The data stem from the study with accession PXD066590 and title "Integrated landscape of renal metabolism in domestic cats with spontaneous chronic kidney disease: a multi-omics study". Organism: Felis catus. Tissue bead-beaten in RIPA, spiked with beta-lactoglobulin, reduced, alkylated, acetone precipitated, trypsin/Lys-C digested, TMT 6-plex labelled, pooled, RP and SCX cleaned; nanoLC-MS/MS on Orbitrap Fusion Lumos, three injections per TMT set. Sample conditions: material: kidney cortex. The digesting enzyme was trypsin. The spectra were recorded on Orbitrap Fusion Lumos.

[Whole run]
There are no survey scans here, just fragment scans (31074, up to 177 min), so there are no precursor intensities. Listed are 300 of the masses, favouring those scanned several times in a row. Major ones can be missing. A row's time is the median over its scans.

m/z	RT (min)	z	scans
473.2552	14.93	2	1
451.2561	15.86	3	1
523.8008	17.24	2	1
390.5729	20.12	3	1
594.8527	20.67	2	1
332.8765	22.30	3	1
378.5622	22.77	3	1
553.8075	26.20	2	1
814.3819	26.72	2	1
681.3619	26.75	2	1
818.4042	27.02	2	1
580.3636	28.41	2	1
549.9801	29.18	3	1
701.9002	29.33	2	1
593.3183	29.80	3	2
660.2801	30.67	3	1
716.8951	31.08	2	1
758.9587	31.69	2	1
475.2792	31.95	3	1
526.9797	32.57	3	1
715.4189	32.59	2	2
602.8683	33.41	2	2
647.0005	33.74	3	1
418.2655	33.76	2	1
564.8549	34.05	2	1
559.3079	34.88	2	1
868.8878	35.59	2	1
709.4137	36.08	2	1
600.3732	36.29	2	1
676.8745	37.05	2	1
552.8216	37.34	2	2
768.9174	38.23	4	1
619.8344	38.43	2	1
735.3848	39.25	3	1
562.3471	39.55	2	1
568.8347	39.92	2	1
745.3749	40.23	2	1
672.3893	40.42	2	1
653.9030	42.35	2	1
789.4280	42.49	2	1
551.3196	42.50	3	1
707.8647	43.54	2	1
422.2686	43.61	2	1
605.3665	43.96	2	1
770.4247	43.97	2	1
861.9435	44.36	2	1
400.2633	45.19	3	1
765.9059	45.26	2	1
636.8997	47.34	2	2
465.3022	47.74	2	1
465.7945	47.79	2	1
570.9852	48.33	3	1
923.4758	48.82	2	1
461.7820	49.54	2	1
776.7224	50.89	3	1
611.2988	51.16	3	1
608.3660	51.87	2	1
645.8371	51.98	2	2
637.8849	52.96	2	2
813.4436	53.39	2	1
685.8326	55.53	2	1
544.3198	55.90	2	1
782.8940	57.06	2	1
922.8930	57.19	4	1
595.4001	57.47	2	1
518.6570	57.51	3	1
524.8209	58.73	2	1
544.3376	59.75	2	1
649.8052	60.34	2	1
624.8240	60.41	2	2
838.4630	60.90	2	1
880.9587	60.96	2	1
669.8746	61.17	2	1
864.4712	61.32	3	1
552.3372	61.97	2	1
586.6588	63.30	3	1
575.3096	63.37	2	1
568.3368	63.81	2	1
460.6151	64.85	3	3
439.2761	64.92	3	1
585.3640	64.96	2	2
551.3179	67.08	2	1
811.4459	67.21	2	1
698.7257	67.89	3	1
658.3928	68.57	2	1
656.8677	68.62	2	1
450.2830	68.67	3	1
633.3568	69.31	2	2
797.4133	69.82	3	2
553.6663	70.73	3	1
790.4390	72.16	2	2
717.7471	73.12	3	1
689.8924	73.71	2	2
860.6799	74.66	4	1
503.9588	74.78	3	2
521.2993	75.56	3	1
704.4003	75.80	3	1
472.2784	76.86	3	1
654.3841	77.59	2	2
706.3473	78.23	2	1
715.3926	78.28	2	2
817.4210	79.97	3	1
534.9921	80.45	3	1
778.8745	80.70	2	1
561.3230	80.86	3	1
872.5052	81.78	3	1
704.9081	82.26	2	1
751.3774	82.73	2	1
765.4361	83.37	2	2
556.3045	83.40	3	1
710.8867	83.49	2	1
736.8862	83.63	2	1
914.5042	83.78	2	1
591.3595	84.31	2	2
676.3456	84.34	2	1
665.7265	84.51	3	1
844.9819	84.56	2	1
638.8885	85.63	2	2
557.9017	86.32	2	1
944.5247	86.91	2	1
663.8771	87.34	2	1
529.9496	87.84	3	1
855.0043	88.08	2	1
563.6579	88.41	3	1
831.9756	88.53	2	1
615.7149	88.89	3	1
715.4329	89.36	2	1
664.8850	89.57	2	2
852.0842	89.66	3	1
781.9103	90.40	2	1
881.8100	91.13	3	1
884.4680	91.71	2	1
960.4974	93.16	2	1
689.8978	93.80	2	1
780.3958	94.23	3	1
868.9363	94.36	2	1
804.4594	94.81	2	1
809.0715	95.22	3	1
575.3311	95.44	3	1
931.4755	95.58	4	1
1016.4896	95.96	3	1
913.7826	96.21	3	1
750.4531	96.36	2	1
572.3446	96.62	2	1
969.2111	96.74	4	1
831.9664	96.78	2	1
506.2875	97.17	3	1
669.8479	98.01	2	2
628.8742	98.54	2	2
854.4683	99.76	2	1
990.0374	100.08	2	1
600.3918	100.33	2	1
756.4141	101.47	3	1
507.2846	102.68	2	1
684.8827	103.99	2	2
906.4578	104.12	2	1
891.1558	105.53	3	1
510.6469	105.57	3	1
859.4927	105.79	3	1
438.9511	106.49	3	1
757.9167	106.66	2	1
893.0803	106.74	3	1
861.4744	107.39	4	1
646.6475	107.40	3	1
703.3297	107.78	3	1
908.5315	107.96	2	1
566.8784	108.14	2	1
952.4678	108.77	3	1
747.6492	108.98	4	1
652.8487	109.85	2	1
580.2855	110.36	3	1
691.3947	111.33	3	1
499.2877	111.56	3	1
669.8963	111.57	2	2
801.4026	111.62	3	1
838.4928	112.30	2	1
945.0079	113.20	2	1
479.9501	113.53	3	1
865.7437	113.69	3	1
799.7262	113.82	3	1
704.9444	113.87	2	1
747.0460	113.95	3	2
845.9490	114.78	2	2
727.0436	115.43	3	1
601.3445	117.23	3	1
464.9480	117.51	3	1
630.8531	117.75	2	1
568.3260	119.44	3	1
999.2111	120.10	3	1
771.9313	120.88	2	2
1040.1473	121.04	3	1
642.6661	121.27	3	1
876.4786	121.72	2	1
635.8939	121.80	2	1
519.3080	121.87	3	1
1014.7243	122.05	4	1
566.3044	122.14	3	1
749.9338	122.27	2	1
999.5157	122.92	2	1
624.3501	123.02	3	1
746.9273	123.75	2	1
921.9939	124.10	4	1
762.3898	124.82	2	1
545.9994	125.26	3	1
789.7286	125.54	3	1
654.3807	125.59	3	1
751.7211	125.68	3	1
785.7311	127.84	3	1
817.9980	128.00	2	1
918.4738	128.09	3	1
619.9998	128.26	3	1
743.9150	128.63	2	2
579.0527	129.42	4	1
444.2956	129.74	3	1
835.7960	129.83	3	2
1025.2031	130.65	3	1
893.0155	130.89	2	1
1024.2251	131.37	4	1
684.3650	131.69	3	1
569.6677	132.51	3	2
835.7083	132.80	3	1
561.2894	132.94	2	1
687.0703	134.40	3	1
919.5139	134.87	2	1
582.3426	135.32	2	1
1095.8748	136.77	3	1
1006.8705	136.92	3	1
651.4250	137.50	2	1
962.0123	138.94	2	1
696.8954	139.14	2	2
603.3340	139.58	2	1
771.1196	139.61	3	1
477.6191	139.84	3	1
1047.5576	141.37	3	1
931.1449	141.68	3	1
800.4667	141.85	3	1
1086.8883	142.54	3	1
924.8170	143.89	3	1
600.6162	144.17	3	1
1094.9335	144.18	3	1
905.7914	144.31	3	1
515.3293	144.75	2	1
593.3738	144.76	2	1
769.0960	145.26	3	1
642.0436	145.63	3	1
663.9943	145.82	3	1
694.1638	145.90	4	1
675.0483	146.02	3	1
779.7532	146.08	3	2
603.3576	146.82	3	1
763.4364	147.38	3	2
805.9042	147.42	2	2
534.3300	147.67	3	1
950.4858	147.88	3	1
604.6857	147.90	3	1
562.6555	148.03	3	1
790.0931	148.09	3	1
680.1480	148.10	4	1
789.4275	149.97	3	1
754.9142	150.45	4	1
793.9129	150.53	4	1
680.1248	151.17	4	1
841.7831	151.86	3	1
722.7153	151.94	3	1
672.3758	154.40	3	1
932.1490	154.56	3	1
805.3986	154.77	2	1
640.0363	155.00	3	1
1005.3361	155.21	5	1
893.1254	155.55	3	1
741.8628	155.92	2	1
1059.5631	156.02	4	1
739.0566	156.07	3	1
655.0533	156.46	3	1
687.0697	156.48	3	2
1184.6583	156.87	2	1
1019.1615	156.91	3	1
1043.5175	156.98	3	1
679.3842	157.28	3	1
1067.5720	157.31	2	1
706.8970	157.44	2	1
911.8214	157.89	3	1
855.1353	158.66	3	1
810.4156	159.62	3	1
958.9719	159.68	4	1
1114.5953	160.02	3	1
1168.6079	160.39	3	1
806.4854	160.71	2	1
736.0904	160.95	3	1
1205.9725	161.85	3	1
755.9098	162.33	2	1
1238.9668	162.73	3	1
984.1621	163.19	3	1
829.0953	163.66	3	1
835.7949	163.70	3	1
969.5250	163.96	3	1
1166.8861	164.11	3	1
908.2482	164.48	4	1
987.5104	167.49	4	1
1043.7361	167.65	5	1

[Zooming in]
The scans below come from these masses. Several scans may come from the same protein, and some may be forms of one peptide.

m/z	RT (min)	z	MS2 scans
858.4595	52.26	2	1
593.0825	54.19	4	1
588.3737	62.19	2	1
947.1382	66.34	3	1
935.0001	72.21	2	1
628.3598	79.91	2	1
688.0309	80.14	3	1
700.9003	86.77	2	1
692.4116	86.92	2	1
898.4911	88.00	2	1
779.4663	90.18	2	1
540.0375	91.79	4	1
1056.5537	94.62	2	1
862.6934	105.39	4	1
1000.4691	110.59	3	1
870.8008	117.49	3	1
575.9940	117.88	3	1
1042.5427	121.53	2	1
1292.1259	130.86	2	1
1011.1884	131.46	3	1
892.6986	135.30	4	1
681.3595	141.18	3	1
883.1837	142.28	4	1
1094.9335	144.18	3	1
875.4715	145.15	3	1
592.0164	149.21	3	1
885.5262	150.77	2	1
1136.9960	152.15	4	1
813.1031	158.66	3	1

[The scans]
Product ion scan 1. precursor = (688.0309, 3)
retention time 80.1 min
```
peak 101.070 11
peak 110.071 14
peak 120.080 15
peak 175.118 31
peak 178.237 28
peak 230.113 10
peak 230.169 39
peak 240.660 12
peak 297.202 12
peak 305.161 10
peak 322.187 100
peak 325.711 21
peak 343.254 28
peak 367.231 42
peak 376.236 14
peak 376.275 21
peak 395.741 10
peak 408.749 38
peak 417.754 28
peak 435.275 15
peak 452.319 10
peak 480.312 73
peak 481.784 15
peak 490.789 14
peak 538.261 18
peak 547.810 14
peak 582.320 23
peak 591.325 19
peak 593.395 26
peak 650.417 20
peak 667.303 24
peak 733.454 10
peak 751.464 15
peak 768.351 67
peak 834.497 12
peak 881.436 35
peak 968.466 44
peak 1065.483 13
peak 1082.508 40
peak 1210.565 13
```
Peaks accounted for: 175.118 is y1, 322.187 is y2, 538.261 is y4, 667.303 is y5, 768.351 is y6, 881.436 is y7, 968.466 is y8, 1082.508 is y9, 1210.565 is y10, 343.254 is b1, 480.312 is b2, 240.660 is b2^2+, 593.395 is b3, 297.202 is b3^2+, 650.417 is b4, 325.711 is b4^2+, 751.464 is b5, 376.236 is b5^2+, 490.789 is b7^2+, 547.810 is b8^2+, 591.325 is b9^2+, 305.161 is y2-17, 1065.483 is y9-17, 733.454 is b5-18, 367.231 is b5-18^2+, 834.497 is b6-18, 417.754 is b6-18^2+, 481.784 is b7-18^2+, 582.320 is b9-18^2+, 452.319 is a2, 230.113 is internal TQ, 101.070 is imm Q, 110.071 is imm H, 120.080 is imm F, 230.169 is tag ion
Rank 1: [+229.1629]-LHLGTTQNSLTETDFR
Confidence: almost certain
Alternative assignments: -
From: vesicle-fusing ATPase (VPS4B, A0ABI7X8V3)

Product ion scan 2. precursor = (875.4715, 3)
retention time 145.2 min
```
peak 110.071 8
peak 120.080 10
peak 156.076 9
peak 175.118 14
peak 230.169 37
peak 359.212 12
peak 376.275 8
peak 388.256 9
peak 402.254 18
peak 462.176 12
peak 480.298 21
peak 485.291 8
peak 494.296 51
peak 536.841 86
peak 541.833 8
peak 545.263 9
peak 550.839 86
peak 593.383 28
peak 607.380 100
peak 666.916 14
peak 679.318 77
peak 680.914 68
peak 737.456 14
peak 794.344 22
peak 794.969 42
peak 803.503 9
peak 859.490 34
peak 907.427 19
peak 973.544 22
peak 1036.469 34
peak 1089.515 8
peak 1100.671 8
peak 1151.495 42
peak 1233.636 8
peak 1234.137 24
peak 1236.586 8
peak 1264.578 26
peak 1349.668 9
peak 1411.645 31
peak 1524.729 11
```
Peaks accounted for: 175.118 is y1, 679.318 is y6, 794.344 is y7, 907.427 is y8, 1036.469 is y9, 1151.495 is y10, 1264.578 is y11, 1411.645 is y12, 1524.729 is y13, 359.212 is b1, 803.503 is b3, 402.254 is b3^2+, 494.296 is b5^2+, 1100.671 is b6, 550.839 is b6^2+, 607.380 is b7^2+, 680.914 is b8^2+, 737.456 is b9^2+, 794.969 is b10^2+, 859.490 is b11^2+, 973.544 is b13^2+, 462.176 is y4-17, 485.291 is b5-18^2+, 541.833 is b6-18^2+, 120.080 is imm F, 230.169 is tag ion
Rank 1: [+229.1629]-ESK[+229.1629]PSIIFIDEIDSLC[+57.0215]GSR
Confidence: almost certain
Alternative assignments: -
From: vesicle-fusing ATPase (VPS4B, A0ABI7X8V3)

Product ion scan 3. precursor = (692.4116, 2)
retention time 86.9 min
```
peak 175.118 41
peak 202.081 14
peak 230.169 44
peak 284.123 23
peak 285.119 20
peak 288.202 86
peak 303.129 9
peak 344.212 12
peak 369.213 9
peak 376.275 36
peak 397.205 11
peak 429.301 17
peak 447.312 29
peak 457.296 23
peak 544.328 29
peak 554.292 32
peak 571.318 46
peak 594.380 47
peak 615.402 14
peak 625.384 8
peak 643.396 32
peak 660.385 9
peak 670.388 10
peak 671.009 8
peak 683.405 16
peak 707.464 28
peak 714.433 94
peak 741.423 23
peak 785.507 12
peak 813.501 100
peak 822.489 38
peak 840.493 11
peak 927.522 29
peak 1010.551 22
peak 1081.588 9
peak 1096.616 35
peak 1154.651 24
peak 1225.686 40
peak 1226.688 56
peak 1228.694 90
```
Peaks accounted for: 175.118 is y1, 288.202 is y2, 571.318 is y5, 670.388 is y6, 741.423 is y7, 840.493 is y8, 927.522 is y9, 344.212 is b2, 457.296 is b3, 544.328 is b4, 643.396 is b5, 714.433 is b6, 813.501 is b7, 1096.616 is b10, 554.292 is y5-17, 625.384 is b5-18, 429.301 is a3, 615.402 is a5, 785.507 is a7, 683.405 is prec-18^2+, 284.123 is internal PGE, 397.205 is internal PGEI, 230.169 is tag ion
Rank 1: [+229.1629]-GGLSVAVPGEIR
Confidence: almost certain
Alternative assignments: -
From: Glutathione hydrolase (GGT1, A0ABI7Z0N0)

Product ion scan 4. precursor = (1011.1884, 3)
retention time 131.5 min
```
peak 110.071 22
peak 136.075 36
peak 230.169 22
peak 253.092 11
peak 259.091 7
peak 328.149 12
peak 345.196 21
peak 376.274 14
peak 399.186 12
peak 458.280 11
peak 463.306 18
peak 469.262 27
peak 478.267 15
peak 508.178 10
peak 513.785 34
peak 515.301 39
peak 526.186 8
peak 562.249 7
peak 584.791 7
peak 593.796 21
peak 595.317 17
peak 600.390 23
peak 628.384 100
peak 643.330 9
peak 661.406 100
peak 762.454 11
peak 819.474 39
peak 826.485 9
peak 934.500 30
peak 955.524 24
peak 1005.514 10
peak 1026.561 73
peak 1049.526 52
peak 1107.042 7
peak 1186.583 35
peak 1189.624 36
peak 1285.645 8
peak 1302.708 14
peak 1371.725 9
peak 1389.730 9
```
Peaks accounted for: 376.274 is y1, 463.306 is y2, 661.406 is y4, 762.454 is y5, 819.474 is y6, 934.500 is y7, 1049.526 is y8, 1186.583 is y9, 593.796 is y9^2+, 1285.645 is y10, 643.330 is y10^2+, 345.196 is b1, 458.280 is b2, 515.301 is b3, 628.384 is b4, 826.485 is b6, 955.524 is b7, 1026.561 is b8, 1189.624 is b9, 1302.708 is b10, 1389.730 is b11, 1107.042 is b18^2+, 584.791 is y9-18^2+, 1371.725 is b11-18, 600.390 is a4, 1005.514 is prec-17^3+, 253.092 is internal HD, 259.091 is internal EE, 328.149 is internal PTE, 399.186 is internal PTEA, 562.249 is internal PTEAY, 110.071 is imm H, 136.075 is imm Y, 230.169 is tag ion
Rank 1: [+229.1629]-DLGLPTEAYISVEEVHDDGTPTSK[+229.1629]
Confidence: almost certain
Alternative assignments: -
From: MPN domain-containing protein (PSMD7, A0ABI7WB74)

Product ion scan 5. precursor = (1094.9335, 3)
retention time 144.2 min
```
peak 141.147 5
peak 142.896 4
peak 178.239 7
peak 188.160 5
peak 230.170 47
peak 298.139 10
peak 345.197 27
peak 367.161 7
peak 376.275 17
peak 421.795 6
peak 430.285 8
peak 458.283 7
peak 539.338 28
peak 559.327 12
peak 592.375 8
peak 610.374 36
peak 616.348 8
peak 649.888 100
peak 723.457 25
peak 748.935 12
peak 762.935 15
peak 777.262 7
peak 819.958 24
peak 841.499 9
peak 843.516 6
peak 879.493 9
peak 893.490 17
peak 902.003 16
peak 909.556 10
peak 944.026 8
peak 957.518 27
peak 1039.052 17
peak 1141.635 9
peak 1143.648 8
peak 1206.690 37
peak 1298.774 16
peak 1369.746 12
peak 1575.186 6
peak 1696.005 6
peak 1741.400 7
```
Peaks accounted for: 376.275 is y1, 539.338 is y2, 610.374 is y3, 723.457 is y4, 909.556 is y6, 1206.690 is y9, 1369.746 is y10, 345.197 is b1, 458.283 is b2, 559.327 is b3, 616.348 is b4, 592.375 is b7^2+, 1298.774 is b8, 649.888 is b8^2+, 762.935 is b10^2+, 819.958 is b11^2+, 893.490 is b12^2+, 957.518 is b13^2+, 1039.052 is b14^2+, 430.285 is a2, 298.139 is internal PAE, 230.170 is tag ion
Rank 1: [+229.1629]-DITGPLK[+229.1629]DPENFQYPAESVLAYK[+229.1629]
Confidence: almost certain
Alternative assignments: -
From: NAD(P)H dehydrogenase [quinone] 1 (NQO1, A0ABI7WB18)

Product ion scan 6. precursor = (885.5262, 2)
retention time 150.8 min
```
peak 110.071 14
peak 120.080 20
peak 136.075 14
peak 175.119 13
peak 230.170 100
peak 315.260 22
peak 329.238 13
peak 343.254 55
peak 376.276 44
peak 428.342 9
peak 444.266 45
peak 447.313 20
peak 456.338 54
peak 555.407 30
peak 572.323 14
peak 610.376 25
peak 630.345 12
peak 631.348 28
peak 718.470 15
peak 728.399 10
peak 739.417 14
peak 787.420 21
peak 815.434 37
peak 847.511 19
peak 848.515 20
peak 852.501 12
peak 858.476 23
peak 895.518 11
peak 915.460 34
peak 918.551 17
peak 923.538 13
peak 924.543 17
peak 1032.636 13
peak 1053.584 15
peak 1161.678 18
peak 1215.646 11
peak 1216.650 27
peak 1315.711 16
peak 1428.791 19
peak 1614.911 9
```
Peaks accounted for: 376.276 is y1, 447.313 is y2, 610.376 is y3, 739.417 is y4, 852.501 is y5, 923.538 is y6, 1215.646 is y8, 343.254 is b1, 456.338 is b2, 555.407 is b3, 718.470 is b4, 847.511 is b5, 918.551 is b6, 315.260 is a1, 428.342 is a2, 136.075 is imm Y, 230.170 is tag ion, 848.515 is b5 M+1
Rank 1: [+229.1629]-LLVYEALEYAK[+229.1629]
Confidence: almost certain
Alternative assignments: -
From: Regulator of microtubule dynamics protein 1 (RMDN1, A0ABI7YKP8)

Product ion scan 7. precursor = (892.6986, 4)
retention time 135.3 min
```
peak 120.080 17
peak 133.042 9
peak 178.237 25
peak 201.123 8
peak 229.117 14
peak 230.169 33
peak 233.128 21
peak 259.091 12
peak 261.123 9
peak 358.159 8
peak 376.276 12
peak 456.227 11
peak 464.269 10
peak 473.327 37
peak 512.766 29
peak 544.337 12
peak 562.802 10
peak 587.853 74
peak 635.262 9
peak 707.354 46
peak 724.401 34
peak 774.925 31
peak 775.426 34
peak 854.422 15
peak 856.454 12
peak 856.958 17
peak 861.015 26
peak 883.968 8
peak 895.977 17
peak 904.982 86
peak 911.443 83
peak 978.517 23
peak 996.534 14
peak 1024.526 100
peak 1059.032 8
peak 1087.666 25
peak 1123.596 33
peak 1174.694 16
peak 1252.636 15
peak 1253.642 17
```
Peaks accounted for: 376.276 is y1, 473.327 is y2, 1087.666 is y5, 544.337 is y5^2+, 1174.694 is y6, 587.853 is y6^2+, 724.401 is y9^2+, 774.925 is y10^2+, 856.454 is y11^2+, 904.982 is y12^2+, 978.517 is y13^2+, 464.269 is b2, 707.354 is b4, 854.422 is b5, 911.443 is b6, 1024.526 is b7, 1123.596 is b8, 1252.636 is b9, 895.977 is y12-18^2+, 996.534 is a7, 201.123 is internal VE-28, 229.117 is internal VE, 233.128 is internal PY-28, 259.091 is internal EE, 261.123 is internal PY, 358.159 is internal VEE, 635.262 is internal PYTGTD, 120.080 is imm F, 133.042 is imm C(cam), 230.169 is tag ion, 775.426 is y10^2+ M+1, 856.958 is y11^2+ M+1, 1253.642 is b9 M+1
Rank 1: [+229.1629]-YAQDFGLVEEAC[+57.0215]FPYTGTDSPC[+57.0215]K[+229.1629]PK[+229.1629]
Confidence: almost certain
Alternative assignments: -
From: Dipeptidyl peptidase 1 (CTSC, A0ABI7Y3X7)

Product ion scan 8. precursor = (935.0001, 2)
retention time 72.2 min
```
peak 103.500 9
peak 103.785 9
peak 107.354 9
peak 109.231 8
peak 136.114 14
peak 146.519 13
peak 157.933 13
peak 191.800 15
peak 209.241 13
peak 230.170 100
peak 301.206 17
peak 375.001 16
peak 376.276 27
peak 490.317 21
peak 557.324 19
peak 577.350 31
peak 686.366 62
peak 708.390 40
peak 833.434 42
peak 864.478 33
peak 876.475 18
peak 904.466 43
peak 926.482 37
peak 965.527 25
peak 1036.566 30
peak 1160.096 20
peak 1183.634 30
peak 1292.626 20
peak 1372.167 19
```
Peaks accounted for: 376.276 is y1, 490.317 is y2, 577.350 is y3, 708.390 is y4, 864.478 is y6, 965.527 is y7, 1036.566 is y8, 1183.634 is y9, 301.206 is b1, 557.324 is b3, 686.366 is b4, 833.434 is b5, 904.466 is b6, 876.475 is a6, 926.482 is prec-17^2+, 230.170 is tag ion
Rank 1: [+229.1629]-AQQEFATGVMSNK[+229.1629]
Confidence: almost certain
Alternative assignments: -
From: Secretory carrier-associated membrane protein (SCAMP1, A0ABI7Y9M7)

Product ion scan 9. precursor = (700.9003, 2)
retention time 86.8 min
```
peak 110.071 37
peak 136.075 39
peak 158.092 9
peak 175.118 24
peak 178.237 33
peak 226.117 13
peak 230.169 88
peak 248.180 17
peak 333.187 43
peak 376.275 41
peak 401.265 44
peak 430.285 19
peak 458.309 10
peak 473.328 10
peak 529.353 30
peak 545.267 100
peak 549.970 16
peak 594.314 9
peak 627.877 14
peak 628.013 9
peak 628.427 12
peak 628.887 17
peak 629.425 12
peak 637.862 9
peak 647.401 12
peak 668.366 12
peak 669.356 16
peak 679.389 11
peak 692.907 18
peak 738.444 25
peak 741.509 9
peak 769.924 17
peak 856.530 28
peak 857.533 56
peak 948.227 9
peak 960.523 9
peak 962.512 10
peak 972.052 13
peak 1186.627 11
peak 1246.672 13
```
Peaks accounted for: 175.118 is y1, 333.187 is y3, 545.267 is y5, 430.285 is b2, 529.353 is b3, 628.427 is b4, 741.509 is b5, 856.530 is b6, 158.092 is y1-17, 230.169 is tag ion
Rank 1: [+229.1629]-SIVVIDPDTGR
Confidence: almost certain
Alternative assignments: -
From: Periplakin (PPL, A0ABI7WEE3)

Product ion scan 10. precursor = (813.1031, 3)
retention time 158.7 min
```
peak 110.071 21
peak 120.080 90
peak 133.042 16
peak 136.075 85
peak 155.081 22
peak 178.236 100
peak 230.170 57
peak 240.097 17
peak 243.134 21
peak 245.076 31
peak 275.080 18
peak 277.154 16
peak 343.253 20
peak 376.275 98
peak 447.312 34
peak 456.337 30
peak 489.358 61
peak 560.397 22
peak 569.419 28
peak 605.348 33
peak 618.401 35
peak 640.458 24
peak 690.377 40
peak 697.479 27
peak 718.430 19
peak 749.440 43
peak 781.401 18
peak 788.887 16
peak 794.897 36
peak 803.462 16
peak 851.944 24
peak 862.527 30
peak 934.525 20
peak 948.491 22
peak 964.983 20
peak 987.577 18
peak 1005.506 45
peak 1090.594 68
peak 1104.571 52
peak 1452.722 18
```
Peaks accounted for: 376.275 is y1, 489.358 is y2, 618.401 is y3, 749.440 is y4, 862.527 is y5, 605.348 is b3, 718.430 is b4, 948.491 is b6, 1005.506 is b7, 1104.571 is b8, 120.080 is imm F, 230.170 is tag ion
Rank 1: [+229.1629]-DIFLDDGVDEQVLMELK[+229.1629]
Confidence: almost certain
Alternative assignments: -
From: General transcription factor IIA subunit 1 (GTF2A1, A0ABI7Y0W9)

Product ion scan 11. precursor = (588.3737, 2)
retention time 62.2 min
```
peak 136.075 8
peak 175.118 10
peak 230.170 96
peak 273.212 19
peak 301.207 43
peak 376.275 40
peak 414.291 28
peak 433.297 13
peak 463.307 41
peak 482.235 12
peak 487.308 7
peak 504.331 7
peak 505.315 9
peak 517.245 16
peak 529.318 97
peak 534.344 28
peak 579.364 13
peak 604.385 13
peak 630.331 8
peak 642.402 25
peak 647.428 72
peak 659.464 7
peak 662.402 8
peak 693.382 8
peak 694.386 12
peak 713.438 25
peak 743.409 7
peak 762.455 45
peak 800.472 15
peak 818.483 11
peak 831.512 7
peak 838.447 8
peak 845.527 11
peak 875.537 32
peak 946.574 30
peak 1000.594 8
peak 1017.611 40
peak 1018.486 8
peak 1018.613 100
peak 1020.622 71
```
Peaks accounted for: 376.275 is y1, 463.307 is y2, 534.344 is y3, 647.428 is y4, 762.455 is y5, 875.537 is y6, 301.207 is b1, 414.291 is b2, 529.318 is b3, 642.402 is b4, 713.438 is b5, 800.472 is b6, 273.212 is a1, 579.364 is prec-18^2+, 230.170 is tag ion
Rank 1: [+229.1629]-AIDLASK[+229.1629]
Confidence: almost certain
Alternative assignments: -
From: vesicle-fusing ATPase (VPS4B, A0ABI7X8V3)

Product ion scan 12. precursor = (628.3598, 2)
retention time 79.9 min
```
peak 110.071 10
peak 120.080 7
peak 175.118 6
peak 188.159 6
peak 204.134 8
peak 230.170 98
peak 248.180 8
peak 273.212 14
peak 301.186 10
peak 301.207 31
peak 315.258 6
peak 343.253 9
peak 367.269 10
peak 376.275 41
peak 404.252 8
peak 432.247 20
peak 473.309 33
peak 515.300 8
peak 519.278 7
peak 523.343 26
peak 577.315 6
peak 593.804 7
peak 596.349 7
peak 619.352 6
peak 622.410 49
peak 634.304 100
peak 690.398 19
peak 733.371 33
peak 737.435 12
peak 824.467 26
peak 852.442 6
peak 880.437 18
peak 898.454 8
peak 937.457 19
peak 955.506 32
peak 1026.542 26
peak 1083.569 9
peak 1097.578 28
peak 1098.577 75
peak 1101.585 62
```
Peaks accounted for: 376.275 is y1, 523.343 is y2, 622.410 is y3, 737.435 is y4, 824.467 is y5, 955.506 is y6, 301.207 is b1, 432.247 is b2, 519.278 is b3, 634.304 is b4, 733.371 is b5, 880.437 is b6, 273.212 is a1, 404.252 is a2, 852.442 is a6, 619.352 is prec-18^2+, 120.080 is imm F, 230.170 is tag ion
Rank 1: [+229.1629]-AMSDVFK[+229.1629]
Confidence: almost certain
Alternative assignments: -
From: Methylcrotonoyl-CoA carboxylase 1 (MCCC1, A0ABI7YYC7)

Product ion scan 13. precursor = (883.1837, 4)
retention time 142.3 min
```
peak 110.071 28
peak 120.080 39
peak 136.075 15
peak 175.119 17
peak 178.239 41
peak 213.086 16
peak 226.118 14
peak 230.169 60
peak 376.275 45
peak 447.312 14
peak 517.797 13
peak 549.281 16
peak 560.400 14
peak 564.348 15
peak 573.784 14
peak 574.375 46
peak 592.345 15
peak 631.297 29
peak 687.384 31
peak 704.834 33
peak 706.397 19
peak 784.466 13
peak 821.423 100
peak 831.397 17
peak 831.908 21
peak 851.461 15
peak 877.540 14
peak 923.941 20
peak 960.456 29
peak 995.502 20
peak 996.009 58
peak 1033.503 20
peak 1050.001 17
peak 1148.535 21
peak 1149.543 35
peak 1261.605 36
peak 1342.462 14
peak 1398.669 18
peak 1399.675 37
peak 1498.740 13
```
Peaks accounted for: 175.119 is y1, 549.281 is y4, 960.456 is y8, 1148.535 is y10, 1398.669 is y12, 995.502 is y19^2+, 706.397 is b4, 821.423 is b5, 1033.503 is b7, 226.118 is internal PGA, 110.071 is imm H, 120.080 is imm F, 136.075 is imm Y, 230.169 is tag ion, 996.009 is y19^2+ M+1, 1149.543 is y10 M+1, 1399.675 is y12 M+1
Rank 1: [+229.1629]-IYAEDPDNNFMPGAGPLVHLSTPQADLC[+57.0215]TR selected as M+1
Confidence: highly likely
Alternative assignments: -
From: Methylcrotonoyl-CoA carboxylase 1 (MCCC1, A0ABI7YYC7)

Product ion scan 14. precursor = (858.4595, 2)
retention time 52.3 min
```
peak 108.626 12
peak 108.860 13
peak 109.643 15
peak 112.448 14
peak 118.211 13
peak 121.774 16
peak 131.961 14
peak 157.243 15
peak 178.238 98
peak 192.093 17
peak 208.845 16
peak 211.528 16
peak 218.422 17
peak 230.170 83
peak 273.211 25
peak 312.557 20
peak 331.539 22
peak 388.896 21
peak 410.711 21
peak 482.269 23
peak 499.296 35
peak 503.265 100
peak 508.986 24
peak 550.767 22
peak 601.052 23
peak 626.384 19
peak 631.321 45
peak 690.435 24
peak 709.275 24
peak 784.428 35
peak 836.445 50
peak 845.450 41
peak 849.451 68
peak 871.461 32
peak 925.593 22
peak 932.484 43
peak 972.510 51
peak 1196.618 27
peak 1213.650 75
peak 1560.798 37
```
Peaks accounted for: 499.296 is y5, 784.428 is y8, 871.461 is y9, 972.510 is y10, 1213.650 is y12, 503.265 is b3, 631.321 is b4, 845.450 is b6, 932.484 is b7, 482.269 is y5-17, 1196.618 is y12-17, 273.211 is a1, 849.451 is prec-18^2+, 230.170 is tag ion
Rank 1: [+229.1629]-ASDQLTSPSTPLGGR
Confidence: highly likely
Alternative assignments: -
From: TBC1 domain family member 9B (TBC1D9B, A0ABI7ZFV4)

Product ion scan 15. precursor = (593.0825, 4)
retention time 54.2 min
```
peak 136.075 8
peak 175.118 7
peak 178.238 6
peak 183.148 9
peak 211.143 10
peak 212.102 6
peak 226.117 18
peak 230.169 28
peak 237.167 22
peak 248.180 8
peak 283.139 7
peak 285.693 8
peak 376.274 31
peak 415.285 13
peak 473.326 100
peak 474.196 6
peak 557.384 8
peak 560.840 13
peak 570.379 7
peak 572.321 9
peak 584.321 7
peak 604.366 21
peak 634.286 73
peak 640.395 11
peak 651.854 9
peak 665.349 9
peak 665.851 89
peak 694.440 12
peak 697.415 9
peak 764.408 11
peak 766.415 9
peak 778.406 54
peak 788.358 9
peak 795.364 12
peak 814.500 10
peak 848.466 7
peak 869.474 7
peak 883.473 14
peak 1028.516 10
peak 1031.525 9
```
Peaks accounted for: 376.274 is y1, 473.326 is y2, 237.167 is y2^2+, 604.366 is y3, 814.500 is y5, 634.286 is b4, 788.358 is b6, 665.851 is b9^2+, 778.406 is b11^2+, 883.473 is b13^2+, 183.148 is internal PL-28, 211.143 is internal PL, 226.117 is internal PQ, 283.139 is internal PGQ, 415.285 is internal GK[+229.1629], 640.395 is internal QGK[+229.1629]P, 697.415 is internal PGQGK[+229.1629], 230.169 is tag ion
Rank 1: [+229.1629]-DSSDPGQGK[+229.1629]PQPLMPK[+229.1629]
Confidence: highly likely
Alternative assignments: -
From: Ladinin 1 (LAD1, A0ABI7W7V4)

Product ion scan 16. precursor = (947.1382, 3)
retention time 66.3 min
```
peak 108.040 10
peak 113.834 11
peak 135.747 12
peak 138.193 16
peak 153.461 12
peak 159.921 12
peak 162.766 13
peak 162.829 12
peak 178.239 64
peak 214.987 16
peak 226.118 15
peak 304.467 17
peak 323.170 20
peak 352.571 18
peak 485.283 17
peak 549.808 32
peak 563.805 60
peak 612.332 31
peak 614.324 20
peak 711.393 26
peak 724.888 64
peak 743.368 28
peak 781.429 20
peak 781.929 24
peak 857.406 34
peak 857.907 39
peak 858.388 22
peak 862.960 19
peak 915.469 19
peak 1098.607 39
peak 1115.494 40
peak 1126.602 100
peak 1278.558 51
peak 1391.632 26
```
Peaks accounted for: 485.283 is y5, 614.324 is y6, 743.368 is y7, 858.388 is y8, 1115.494 is y11, 1278.558 is y12, 1391.632 is y13, 857.406 is y16^2+, 1126.602 is b8, 563.805 is b8^2+, 612.332 is b9^2+, 724.888 is b11^2+, 781.429 is b12^2+, 862.960 is b13^2+, 1098.607 is a8, 226.118 is internal QP, 323.170 is internal QPP, 781.929 is b12^2+ M+1, 857.907 is y16^2+ M+1
Rank 1: [+229.1629]-IRGPEESQPPQLYAADDEEAPAAR
Confidence: highly likely
Alternative assignments: -
From: Exoribonuclease phosphorolytic domain-containing protein (EXOSC6, A0ABI7WDB1)

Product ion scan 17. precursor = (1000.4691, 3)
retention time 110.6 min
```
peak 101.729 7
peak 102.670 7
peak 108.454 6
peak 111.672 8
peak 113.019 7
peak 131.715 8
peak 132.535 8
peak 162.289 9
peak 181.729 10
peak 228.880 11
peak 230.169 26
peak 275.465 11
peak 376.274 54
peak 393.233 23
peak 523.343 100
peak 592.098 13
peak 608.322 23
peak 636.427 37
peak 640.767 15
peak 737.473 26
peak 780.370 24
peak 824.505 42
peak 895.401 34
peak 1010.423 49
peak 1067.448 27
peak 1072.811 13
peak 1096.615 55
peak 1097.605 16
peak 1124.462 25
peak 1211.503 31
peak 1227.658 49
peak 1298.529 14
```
Peaks accounted for: 376.274 is y1, 523.343 is y2, 636.427 is y3, 737.473 is y4, 824.505 is y5, 1096.615 is y8, 1227.658 is y9, 393.233 is b1, 608.322 is b3, 780.370 is b5, 895.401 is b6, 1010.423 is b7, 1067.448 is b8, 1124.462 is b9, 1211.503 is b10, 1298.529 is b11, 230.169 is tag ion
Rank 1: [+229.1629]-YSQGDDDGGSSSGGSSVMGSQSTLFK[+229.1629]
Confidence: almost certain
Alternative assignments: -
From: SUN domain-containing protein (SUN2, A0ABI7YQ98)

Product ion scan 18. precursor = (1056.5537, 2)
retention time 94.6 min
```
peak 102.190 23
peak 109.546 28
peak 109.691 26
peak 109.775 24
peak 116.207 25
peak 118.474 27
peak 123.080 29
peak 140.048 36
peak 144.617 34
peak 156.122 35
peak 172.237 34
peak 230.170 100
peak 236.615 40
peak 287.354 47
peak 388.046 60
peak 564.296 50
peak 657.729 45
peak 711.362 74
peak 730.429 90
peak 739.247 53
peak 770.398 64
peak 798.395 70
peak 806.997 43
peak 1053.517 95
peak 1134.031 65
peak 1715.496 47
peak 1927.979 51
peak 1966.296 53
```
Peaks accounted for: 730.429 is y4, 564.296 is b3, 711.362 is b4, 798.395 is b5, 1053.517 is b8, 770.398 is a5, 230.170 is tag ion
Rank 1: [+229.1629]-GYNFSPASVETPEQK[+229.1629]
Confidence: highly likely
Alternative assignments: -
From: Glutathione hydrolase (GGT1, A0ABI7Z0N0)

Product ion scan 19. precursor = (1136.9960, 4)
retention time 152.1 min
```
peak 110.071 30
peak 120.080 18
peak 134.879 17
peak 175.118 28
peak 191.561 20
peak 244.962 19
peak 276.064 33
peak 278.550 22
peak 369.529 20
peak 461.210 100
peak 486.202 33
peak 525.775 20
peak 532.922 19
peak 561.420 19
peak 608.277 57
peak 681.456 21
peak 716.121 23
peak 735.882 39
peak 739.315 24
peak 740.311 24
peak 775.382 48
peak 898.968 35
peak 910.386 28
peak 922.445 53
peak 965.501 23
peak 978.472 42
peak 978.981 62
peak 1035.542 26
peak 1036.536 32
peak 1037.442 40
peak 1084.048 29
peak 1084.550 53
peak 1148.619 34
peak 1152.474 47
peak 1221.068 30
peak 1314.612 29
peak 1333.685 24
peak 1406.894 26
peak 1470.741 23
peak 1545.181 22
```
Peaks accounted for: 175.118 is y1, 461.210 is y4, 608.277 is y5, 739.315 is y6, 775.382 is b5, 922.445 is b6, 1035.542 is b7, 1148.619 is b8, 1333.685 is b10, 1470.741 is b11, 735.882 is b11^2+, 978.472 is b15^2+, 1221.068 is b19^2+, 1037.442 is y9-64, 1152.474 is y10-64, 276.064 is internal DC[+57.0215], 486.202 is internal PLDC[+57.0215], 110.071 is imm H, 120.080 is imm F, 978.981 is b15^2+ M+1, 1036.536 is b7 M+1
Rank 1: [+229.1629]-EGVMEFLLANHPLDC[+57.0215]PIC[+57.0215]DQGGEC[+57.0215]DLQDQSM[+15.9949]MFGNDR selected as M+1
Confidence: highly likely
Alternative assignments: -
From: NADH-ubiquinone oxidoreductase 75 kDa subunit, mitochondrial (NDUFS1, A0ABI7ZB33)

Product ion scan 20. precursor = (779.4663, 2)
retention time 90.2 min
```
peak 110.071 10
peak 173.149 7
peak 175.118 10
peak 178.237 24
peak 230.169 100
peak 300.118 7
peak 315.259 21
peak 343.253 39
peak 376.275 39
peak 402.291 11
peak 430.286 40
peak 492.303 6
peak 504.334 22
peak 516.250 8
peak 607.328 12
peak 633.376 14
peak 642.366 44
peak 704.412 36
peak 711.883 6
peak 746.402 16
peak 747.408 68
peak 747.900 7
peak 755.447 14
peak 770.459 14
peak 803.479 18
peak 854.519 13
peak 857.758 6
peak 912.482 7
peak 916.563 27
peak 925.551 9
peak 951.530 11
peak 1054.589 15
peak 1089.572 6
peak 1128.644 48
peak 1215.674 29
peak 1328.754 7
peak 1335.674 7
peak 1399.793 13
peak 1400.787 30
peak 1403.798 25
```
Peaks accounted for: 376.275 is y1, 504.334 is y2, 633.376 is y3, 704.412 is y4, 803.479 is y5, 916.563 is y6, 1128.644 is y8, 1215.674 is y9, 343.253 is b1, 430.286 is b2, 642.366 is b4, 755.447 is b5, 854.519 is b6, 925.551 is b7, 1054.589 is b8, 315.259 is a1, 402.291 is a2, 770.459 is prec-18^2+, 300.118 is internal SPD, 230.169 is tag ion
Rank 1: [+229.1629]-LSPDIVAEQK[+229.1629]
Confidence: almost certain
Alternative assignments: -
From: NAD(P)H dehydrogenase [quinone] 1 (NQO1, A0ABI7WB18)

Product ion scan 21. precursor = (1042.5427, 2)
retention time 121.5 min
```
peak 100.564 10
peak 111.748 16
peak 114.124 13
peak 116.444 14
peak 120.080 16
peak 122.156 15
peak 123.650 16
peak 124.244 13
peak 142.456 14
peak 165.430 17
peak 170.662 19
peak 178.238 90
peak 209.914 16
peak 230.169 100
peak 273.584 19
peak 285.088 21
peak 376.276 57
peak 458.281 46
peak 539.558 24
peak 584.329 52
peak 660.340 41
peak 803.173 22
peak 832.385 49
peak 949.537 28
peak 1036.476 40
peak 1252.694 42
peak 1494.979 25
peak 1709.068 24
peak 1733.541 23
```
Peaks accounted for: 376.276 is y1, 949.537 is y6, 1252.694 is y9, 458.281 is b2, 660.340 is b4, 832.385 is b6, 1036.476 is b8, 120.080 is imm F, 230.169 is tag ion
Rank 1: [+229.1629]-IDSDGDGFVTTEELK[+229.1629]
Confidence: highly likely
Alternative assignments: -
From: EF-hand domain-containing protein (RCN1, A0ABI7XJI8)

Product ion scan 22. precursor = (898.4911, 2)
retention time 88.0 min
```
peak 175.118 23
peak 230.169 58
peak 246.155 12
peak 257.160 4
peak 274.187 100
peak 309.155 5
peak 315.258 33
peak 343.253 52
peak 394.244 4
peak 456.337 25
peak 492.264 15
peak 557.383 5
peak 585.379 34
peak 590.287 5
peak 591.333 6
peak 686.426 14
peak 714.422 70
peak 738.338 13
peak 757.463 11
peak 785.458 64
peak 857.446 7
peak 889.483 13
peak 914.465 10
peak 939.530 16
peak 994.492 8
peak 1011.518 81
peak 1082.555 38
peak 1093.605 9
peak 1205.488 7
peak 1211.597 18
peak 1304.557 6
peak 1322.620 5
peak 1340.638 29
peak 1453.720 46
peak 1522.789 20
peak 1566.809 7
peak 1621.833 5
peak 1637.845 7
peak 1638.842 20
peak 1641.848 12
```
Peaks accounted for: 175.118 is y1, 274.187 is y2, 590.287 is y5, 857.446 is y8, 914.465 is y9, 1011.518 is y10, 1082.555 is y11, 1211.597 is y12, 1340.638 is y13, 1453.720 is y14, 343.253 is b1, 456.337 is b2, 585.379 is b3, 714.422 is b4, 785.458 is b5, 939.530 is b7, 1093.605 is b9, 1522.789 is b13, 257.160 is y2-17, 994.492 is y10-17, 1322.620 is y13-18, 315.258 is a1, 557.383 is a3, 686.426 is a4, 757.463 is a5, 889.483 is prec-18^2+, 309.155 is internal PGPG, 230.169 is tag ion
Rank 1: [+229.1629]-IIEEAPGPGINSDVR
Confidence: almost certain
Alternative assignments: -
From: Methylcrotonoyl-CoA carboxylase 1 (MCCC1, A0ABI7YYC7)

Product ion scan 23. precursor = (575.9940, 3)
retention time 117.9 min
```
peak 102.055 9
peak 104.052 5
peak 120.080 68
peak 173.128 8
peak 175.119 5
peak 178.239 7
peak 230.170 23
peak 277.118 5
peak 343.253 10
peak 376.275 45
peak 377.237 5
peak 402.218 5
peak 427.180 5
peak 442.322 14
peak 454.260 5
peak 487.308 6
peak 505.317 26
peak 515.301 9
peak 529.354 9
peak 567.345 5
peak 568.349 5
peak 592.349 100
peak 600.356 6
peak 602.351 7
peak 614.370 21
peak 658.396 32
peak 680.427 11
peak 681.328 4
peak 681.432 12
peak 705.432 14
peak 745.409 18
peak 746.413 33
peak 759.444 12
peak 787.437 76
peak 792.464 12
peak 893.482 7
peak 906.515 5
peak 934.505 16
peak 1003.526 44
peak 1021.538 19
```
Peaks accounted for: 376.275 is y1, 505.317 is y2, 592.349 is y3, 705.432 is y4, 792.464 is y5, 343.253 is b1, 442.322 is b2, 529.354 is b3, 658.396 is b4, 787.437 is b5, 934.505 is b6, 1021.538 is b7, 487.308 is y2-18, 1003.526 is b7-18, 759.444 is a5, 906.515 is a6, 277.118 is internal EF, 102.055 is imm E, 120.080 is imm F, 230.170 is tag ion
Rank 1: [+229.1629]-LVSEEFSISEK[+229.1629]
Confidence: almost certain
Alternative assignments: -
From: Ladinin 1 (LAD1, A0ABI7W7V4)

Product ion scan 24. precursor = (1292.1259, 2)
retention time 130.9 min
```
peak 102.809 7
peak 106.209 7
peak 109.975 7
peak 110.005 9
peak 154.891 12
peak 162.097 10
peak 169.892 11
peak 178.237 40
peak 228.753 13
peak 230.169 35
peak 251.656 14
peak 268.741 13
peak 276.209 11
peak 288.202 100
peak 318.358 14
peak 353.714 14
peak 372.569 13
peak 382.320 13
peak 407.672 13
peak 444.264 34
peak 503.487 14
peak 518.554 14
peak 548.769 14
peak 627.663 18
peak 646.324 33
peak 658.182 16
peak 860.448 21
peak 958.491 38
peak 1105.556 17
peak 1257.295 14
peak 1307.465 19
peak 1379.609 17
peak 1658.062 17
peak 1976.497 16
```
Peaks accounted for: 288.202 is y2, 958.491 is y10, 1105.556 is y11, 444.264 is b2, 646.324 is b4, 860.448 is b6, 1379.609 is b10, 230.169 is tag ion
Rank 1: [+229.1629]-VDSDTLC[+57.0215]TEEVFPTAGAGTDLR
Confidence: highly likely
Alternative assignments: -
From: NADH-ubiquinone oxidoreductase 75 kDa subunit, mitochondrial (NDUFS1, A0ABI7ZB33)

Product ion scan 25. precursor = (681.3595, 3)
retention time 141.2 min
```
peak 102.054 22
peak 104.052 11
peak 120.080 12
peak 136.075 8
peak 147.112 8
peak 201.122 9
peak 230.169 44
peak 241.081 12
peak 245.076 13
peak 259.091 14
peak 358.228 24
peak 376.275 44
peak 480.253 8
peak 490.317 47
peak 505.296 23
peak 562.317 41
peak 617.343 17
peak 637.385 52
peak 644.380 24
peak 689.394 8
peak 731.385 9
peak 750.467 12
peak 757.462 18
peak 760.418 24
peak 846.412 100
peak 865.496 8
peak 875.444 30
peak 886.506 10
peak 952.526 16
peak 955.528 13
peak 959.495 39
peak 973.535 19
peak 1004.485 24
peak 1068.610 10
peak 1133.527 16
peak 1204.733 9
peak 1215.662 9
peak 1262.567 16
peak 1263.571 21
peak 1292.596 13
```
Peaks accounted for: 376.275 is y1, 490.317 is y2, 637.385 is y3, 750.467 is y4, 865.496 is y5, 952.526 is y6, 617.343 is b4, 731.385 is b6, 846.412 is b7, 959.495 is b8, 1292.596 is b11, 104.052 is imm M, 120.080 is imm F, 230.169 is tag ion
Rank 1: [+229.1629]-ATSQGGDLMSDLFNK[+229.1629]
Confidence: almost certain
Alternative assignments: -
From: WASH complex subunit 1 (WASHC1, A0ABI7Z118)

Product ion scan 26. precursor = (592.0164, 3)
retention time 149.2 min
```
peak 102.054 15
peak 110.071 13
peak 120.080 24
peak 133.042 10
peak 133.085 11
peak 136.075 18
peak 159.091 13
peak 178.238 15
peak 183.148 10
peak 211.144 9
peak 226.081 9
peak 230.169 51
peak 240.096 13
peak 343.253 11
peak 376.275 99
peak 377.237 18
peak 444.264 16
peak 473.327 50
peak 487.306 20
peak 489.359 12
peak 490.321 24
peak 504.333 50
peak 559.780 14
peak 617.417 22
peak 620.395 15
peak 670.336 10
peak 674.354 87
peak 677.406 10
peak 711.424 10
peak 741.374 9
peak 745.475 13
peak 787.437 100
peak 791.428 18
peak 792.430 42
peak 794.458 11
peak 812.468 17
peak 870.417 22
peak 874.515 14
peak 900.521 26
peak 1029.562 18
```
Peaks accounted for: 376.275 is y1, 504.333 is y2, 617.417 is y3, 745.475 is y4, 874.515 is y5, 674.354 is b4, 787.437 is b5, 900.521 is b6, 1029.562 is b7, 487.306 is y2-17, 102.054 is imm E, 230.169 is tag ion
Rank 1: [+229.1629]-ELSDLIEQLQK[+229.1629]
Confidence: highly likely
Alternative assignments: -
From: Periplakin (PPL, A0ABI7WEE3)

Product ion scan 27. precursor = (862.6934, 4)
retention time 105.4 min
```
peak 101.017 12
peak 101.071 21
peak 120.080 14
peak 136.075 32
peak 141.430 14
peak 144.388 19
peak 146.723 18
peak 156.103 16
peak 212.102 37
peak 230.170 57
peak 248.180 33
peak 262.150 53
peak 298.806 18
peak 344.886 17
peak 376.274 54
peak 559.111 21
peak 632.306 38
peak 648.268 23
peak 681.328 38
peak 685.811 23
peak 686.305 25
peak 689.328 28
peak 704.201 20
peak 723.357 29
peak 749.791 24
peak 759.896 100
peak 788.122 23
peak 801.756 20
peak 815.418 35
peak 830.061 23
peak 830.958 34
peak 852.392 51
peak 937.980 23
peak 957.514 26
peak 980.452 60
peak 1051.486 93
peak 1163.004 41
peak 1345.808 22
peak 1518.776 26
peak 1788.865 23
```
Peaks accounted for: 376.274 is y1, 957.514 is y6, 1518.776 is y12, 759.896 is y12^2+, 937.980 is y15^2+, 632.306 is b4, 689.328 is b5, 852.392 is b6, 980.452 is b7, 1051.486 is b8, 212.102 is internal PN, 101.071 is imm Q, 136.075 is imm Y, 230.170 is tag ion
Rank 1: [+229.1629]-DTGEGYQAPNVVLDIQPGGNHVIEDSHK[+229.1629]
Confidence: highly likely
Alternative assignments: -
From: Prolyl endopeptidase (PREPL, A0ABI7XZ25)

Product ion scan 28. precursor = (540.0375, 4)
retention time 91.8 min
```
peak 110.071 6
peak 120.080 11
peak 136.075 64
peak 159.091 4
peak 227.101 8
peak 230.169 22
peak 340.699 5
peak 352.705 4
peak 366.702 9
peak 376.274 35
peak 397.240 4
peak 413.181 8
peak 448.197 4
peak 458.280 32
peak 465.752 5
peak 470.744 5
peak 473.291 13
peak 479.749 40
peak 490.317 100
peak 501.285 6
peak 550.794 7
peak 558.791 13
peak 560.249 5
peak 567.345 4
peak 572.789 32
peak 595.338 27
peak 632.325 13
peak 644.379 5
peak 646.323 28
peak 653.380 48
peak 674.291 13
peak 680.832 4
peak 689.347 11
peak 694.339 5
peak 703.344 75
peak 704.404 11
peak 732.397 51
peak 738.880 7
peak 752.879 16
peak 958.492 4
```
Peaks accounted for: 376.274 is y1, 490.317 is y2, 653.380 is y3, 458.280 is b2, 595.338 is b3, 732.397 is b4, 366.702 is b4^2+, 958.492 is b6, 479.749 is b6^2+, 572.789 is b7^2+, 646.323 is b8^2+, 703.344 is b9^2+, 752.879 is b10^2+, 473.291 is y2-17, 470.744 is b6-18^2+, 694.339 is b9-18^2+, 567.345 is a3, 704.404 is a4, 227.101 is internal PE, 413.181 is internal PEW, 448.197 is internal WFN, 560.249 is internal PEWF, 674.291 is internal PEWFN, 110.071 is imm H, 120.080 is imm F, 136.075 is imm Y, 159.091 is imm W, 230.169 is tag ion
Rank 1: [+229.1629]-LDHHPEWFNVYNK[+229.1629]
Confidence: almost certain
Alternative assignments: -
From: Pterin-4-alpha-carbinolamine dehydratase (RAB7A, A0ABI7XPK8)

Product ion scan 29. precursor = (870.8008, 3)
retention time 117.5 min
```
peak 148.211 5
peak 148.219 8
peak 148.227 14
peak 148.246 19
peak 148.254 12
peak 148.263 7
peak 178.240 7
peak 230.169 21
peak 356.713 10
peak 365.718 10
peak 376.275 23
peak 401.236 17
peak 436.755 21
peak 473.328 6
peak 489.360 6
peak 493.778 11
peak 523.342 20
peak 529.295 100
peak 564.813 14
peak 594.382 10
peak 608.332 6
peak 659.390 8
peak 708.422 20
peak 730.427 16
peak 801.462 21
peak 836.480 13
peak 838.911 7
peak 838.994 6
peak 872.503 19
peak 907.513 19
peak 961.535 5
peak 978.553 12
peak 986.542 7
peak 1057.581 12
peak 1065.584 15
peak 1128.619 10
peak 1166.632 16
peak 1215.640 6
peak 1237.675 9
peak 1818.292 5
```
Peaks accounted for: 376.275 is y1, 523.342 is y2, 594.382 is y3, 708.422 is y4, 836.480 is y5, 907.513 is y6, 978.553 is y7, 1065.584 is y8, 1166.632 is y9, 1237.675 is y10, 659.390 is b4, 730.427 is b5, 801.462 is b6, 872.503 is b7, 986.542 is b8, 1057.581 is b9, 1128.619 is b10, 1215.640 is b11, 961.535 is y7-17, 230.169 is tag ion
Rank 1: [+229.1629]-TVQTAAANAASSAATSAAQNAFK[+229.1629]
Confidence: almost certain
Alternative assignments: -
From: Secretory carrier-associated membrane protein (SCAMP1, A0ABI7Y9M7)

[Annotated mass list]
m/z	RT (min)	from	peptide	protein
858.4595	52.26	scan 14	[+229.1629]-ASDQLTSPSTPLGGR	TBC1D9B
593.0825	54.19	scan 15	[+229.1629]-DSSDPGQGK[+229.1629]PQPLMPK[+229.1629]	LAD1
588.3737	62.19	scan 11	[+229.1629]-AIDLASK[+229.1629]	VPS4B
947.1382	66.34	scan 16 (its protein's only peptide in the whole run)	[+229.1629]-IRGPEESQPPQLYAADDEEAPAAR	EXOSC6 (rests on one peptide)
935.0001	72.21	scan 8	[+229.1629]-AQQEFATGVMSNK[+229.1629]	SCAMP1
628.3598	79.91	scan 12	[+229.1629]-AMSDVFK[+229.1629]	MCCC1
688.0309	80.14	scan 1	[+229.1629]-LHLGTTQNSLTETDFR	VPS4B
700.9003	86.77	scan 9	[+229.1629]-SIVVIDPDTGR	PPL
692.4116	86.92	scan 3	[+229.1629]-GGLSVAVPGEIR	GGT1
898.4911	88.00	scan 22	[+229.1629]-IIEEAPGPGINSDVR	MCCC1
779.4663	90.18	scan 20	[+229.1629]-LSPDIVAEQK[+229.1629]	NQO1
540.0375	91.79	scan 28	[+229.1629]-LDHHPEWFNVYNK[+229.1629]	RAB7A
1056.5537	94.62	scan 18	[+229.1629]-GYNFSPASVETPEQK[+229.1629]	GGT1
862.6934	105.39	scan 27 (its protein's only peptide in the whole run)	[+229.1629]-DTGEGYQAPNVVLDIQPGGNHVIEDSHK[+229.1629]	PREPL (rests on one peptide)
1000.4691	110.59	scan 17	[+229.1629]-YSQGDDDGGSSSGGSSVMGSQSTLFK[+229.1629]	SUN2
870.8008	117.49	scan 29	[+229.1629]-TVQTAAANAASSAATSAAQNAFK[+229.1629]	SCAMP1
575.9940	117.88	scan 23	[+229.1629]-LVSEEFSISEK[+229.1629]	LAD1
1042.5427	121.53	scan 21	[+229.1629]-IDSDGDGFVTTEELK[+229.1629]	RCN1
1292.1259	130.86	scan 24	[+229.1629]-VDSDTLC[+57.0215]TEEVFPTAGAGTDLR	NDUFS1
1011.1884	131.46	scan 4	[+229.1629]-DLGLPTEAYISVEEVHDDGTPTSK[+229.1629]	PSMD7
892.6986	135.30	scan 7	[+229.1629]-YAQDFGLVEEAC[+57.0215]FPYTGTDSPC[+57.0215]K[+229.1629]PK[+229.1629]	CTSC
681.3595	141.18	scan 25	[+229.1629]-ATSQGGDLMSDLFNK[+229.1629]	WASHC1
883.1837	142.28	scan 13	[+229.1629]-IYAEDPDNNFMPGAGPLVHLSTPQADLC[+57.0215]TR selected as M+1	MCCC1
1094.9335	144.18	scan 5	[+229.1629]-DITGPLK[+229.1629]DPENFQYPAESVLAYK[+229.1629]	NQO1
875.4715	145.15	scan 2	[+229.1629]-ESK[+229.1629]PSIIFIDEIDSLC[+57.0215]GSR	VPS4B
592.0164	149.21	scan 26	[+229.1629]-ELSDLIEQLQK[+229.1629]	PPL
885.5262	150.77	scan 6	[+229.1629]-LLVYEALEYAK[+229.1629]	RMDN1
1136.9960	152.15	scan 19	[+229.1629]-EGVMEFLLANHPLDC[+57.0215]PIC[+57.0215]DQGGEC[+57.0215]DLQDQSM[+15.9949]MFGNDR selected as M+1	NDUFS1
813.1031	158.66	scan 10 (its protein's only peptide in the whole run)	[+229.1629]-DIFLDDGVDEQVLMELK[+229.1629]	GTF2A1 (rests on one peptide)

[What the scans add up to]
- Scans 1, 2 and 11: 3 peptides of vesicle-fusing ATPase (VPS4B, A0ABI7X8V3). These scans cover residues 74-80, 288-306 and 375-390 of its 507 residues.
- Scans 3 and 18: 2 peptides of Glutathione hydrolase (GGT1, A0ABI7Z0N0). These scans cover residues 127-138 and 294-308 of its 568 residues.
- Scans 5 and 20: 2 peptides of NAD(P)H dehydrogenase [quinone] 1 (NQO1, A0ABI7WB18). These scans cover residues 55-77 and 81-90 of its 274 residues.
- Scans 8 and 29: 2 peptides of Secretory carrier-associated membrane protein (SCAMP1, A0ABI7Y9M7). These scans cover residues 301-336 of its 340 residues.
- Scans 9 and 26: 2 peptides of Periplakin (PPL, A0ABI7WEE3). These scans cover residues 42-52 and 1670-1680 of its 1769 residues.
- Scans 12, 13 and 22: 3 peptides of Methylcrotonoyl-CoA carboxylase 1 (MCCC1, A0ABI7YYC7). These scans cover residues 285-299, 386-415 and 521-527 of its 725 residues.
- Scans 15 and 23: 2 peptides of Ladinin 1 (LAD1, A0ABI7W7V4). These scans cover residues 114-129 and 190-200 of its 636 residues.
- Scans 19 and 24: 2 peptides of NADH-ubiquinone oxidoreductase 75 kDa subunit, mitochondrial (NDUFS1, A0ABI7ZB33). These scans cover residues 78-114 and 325-346 of its 691 residues.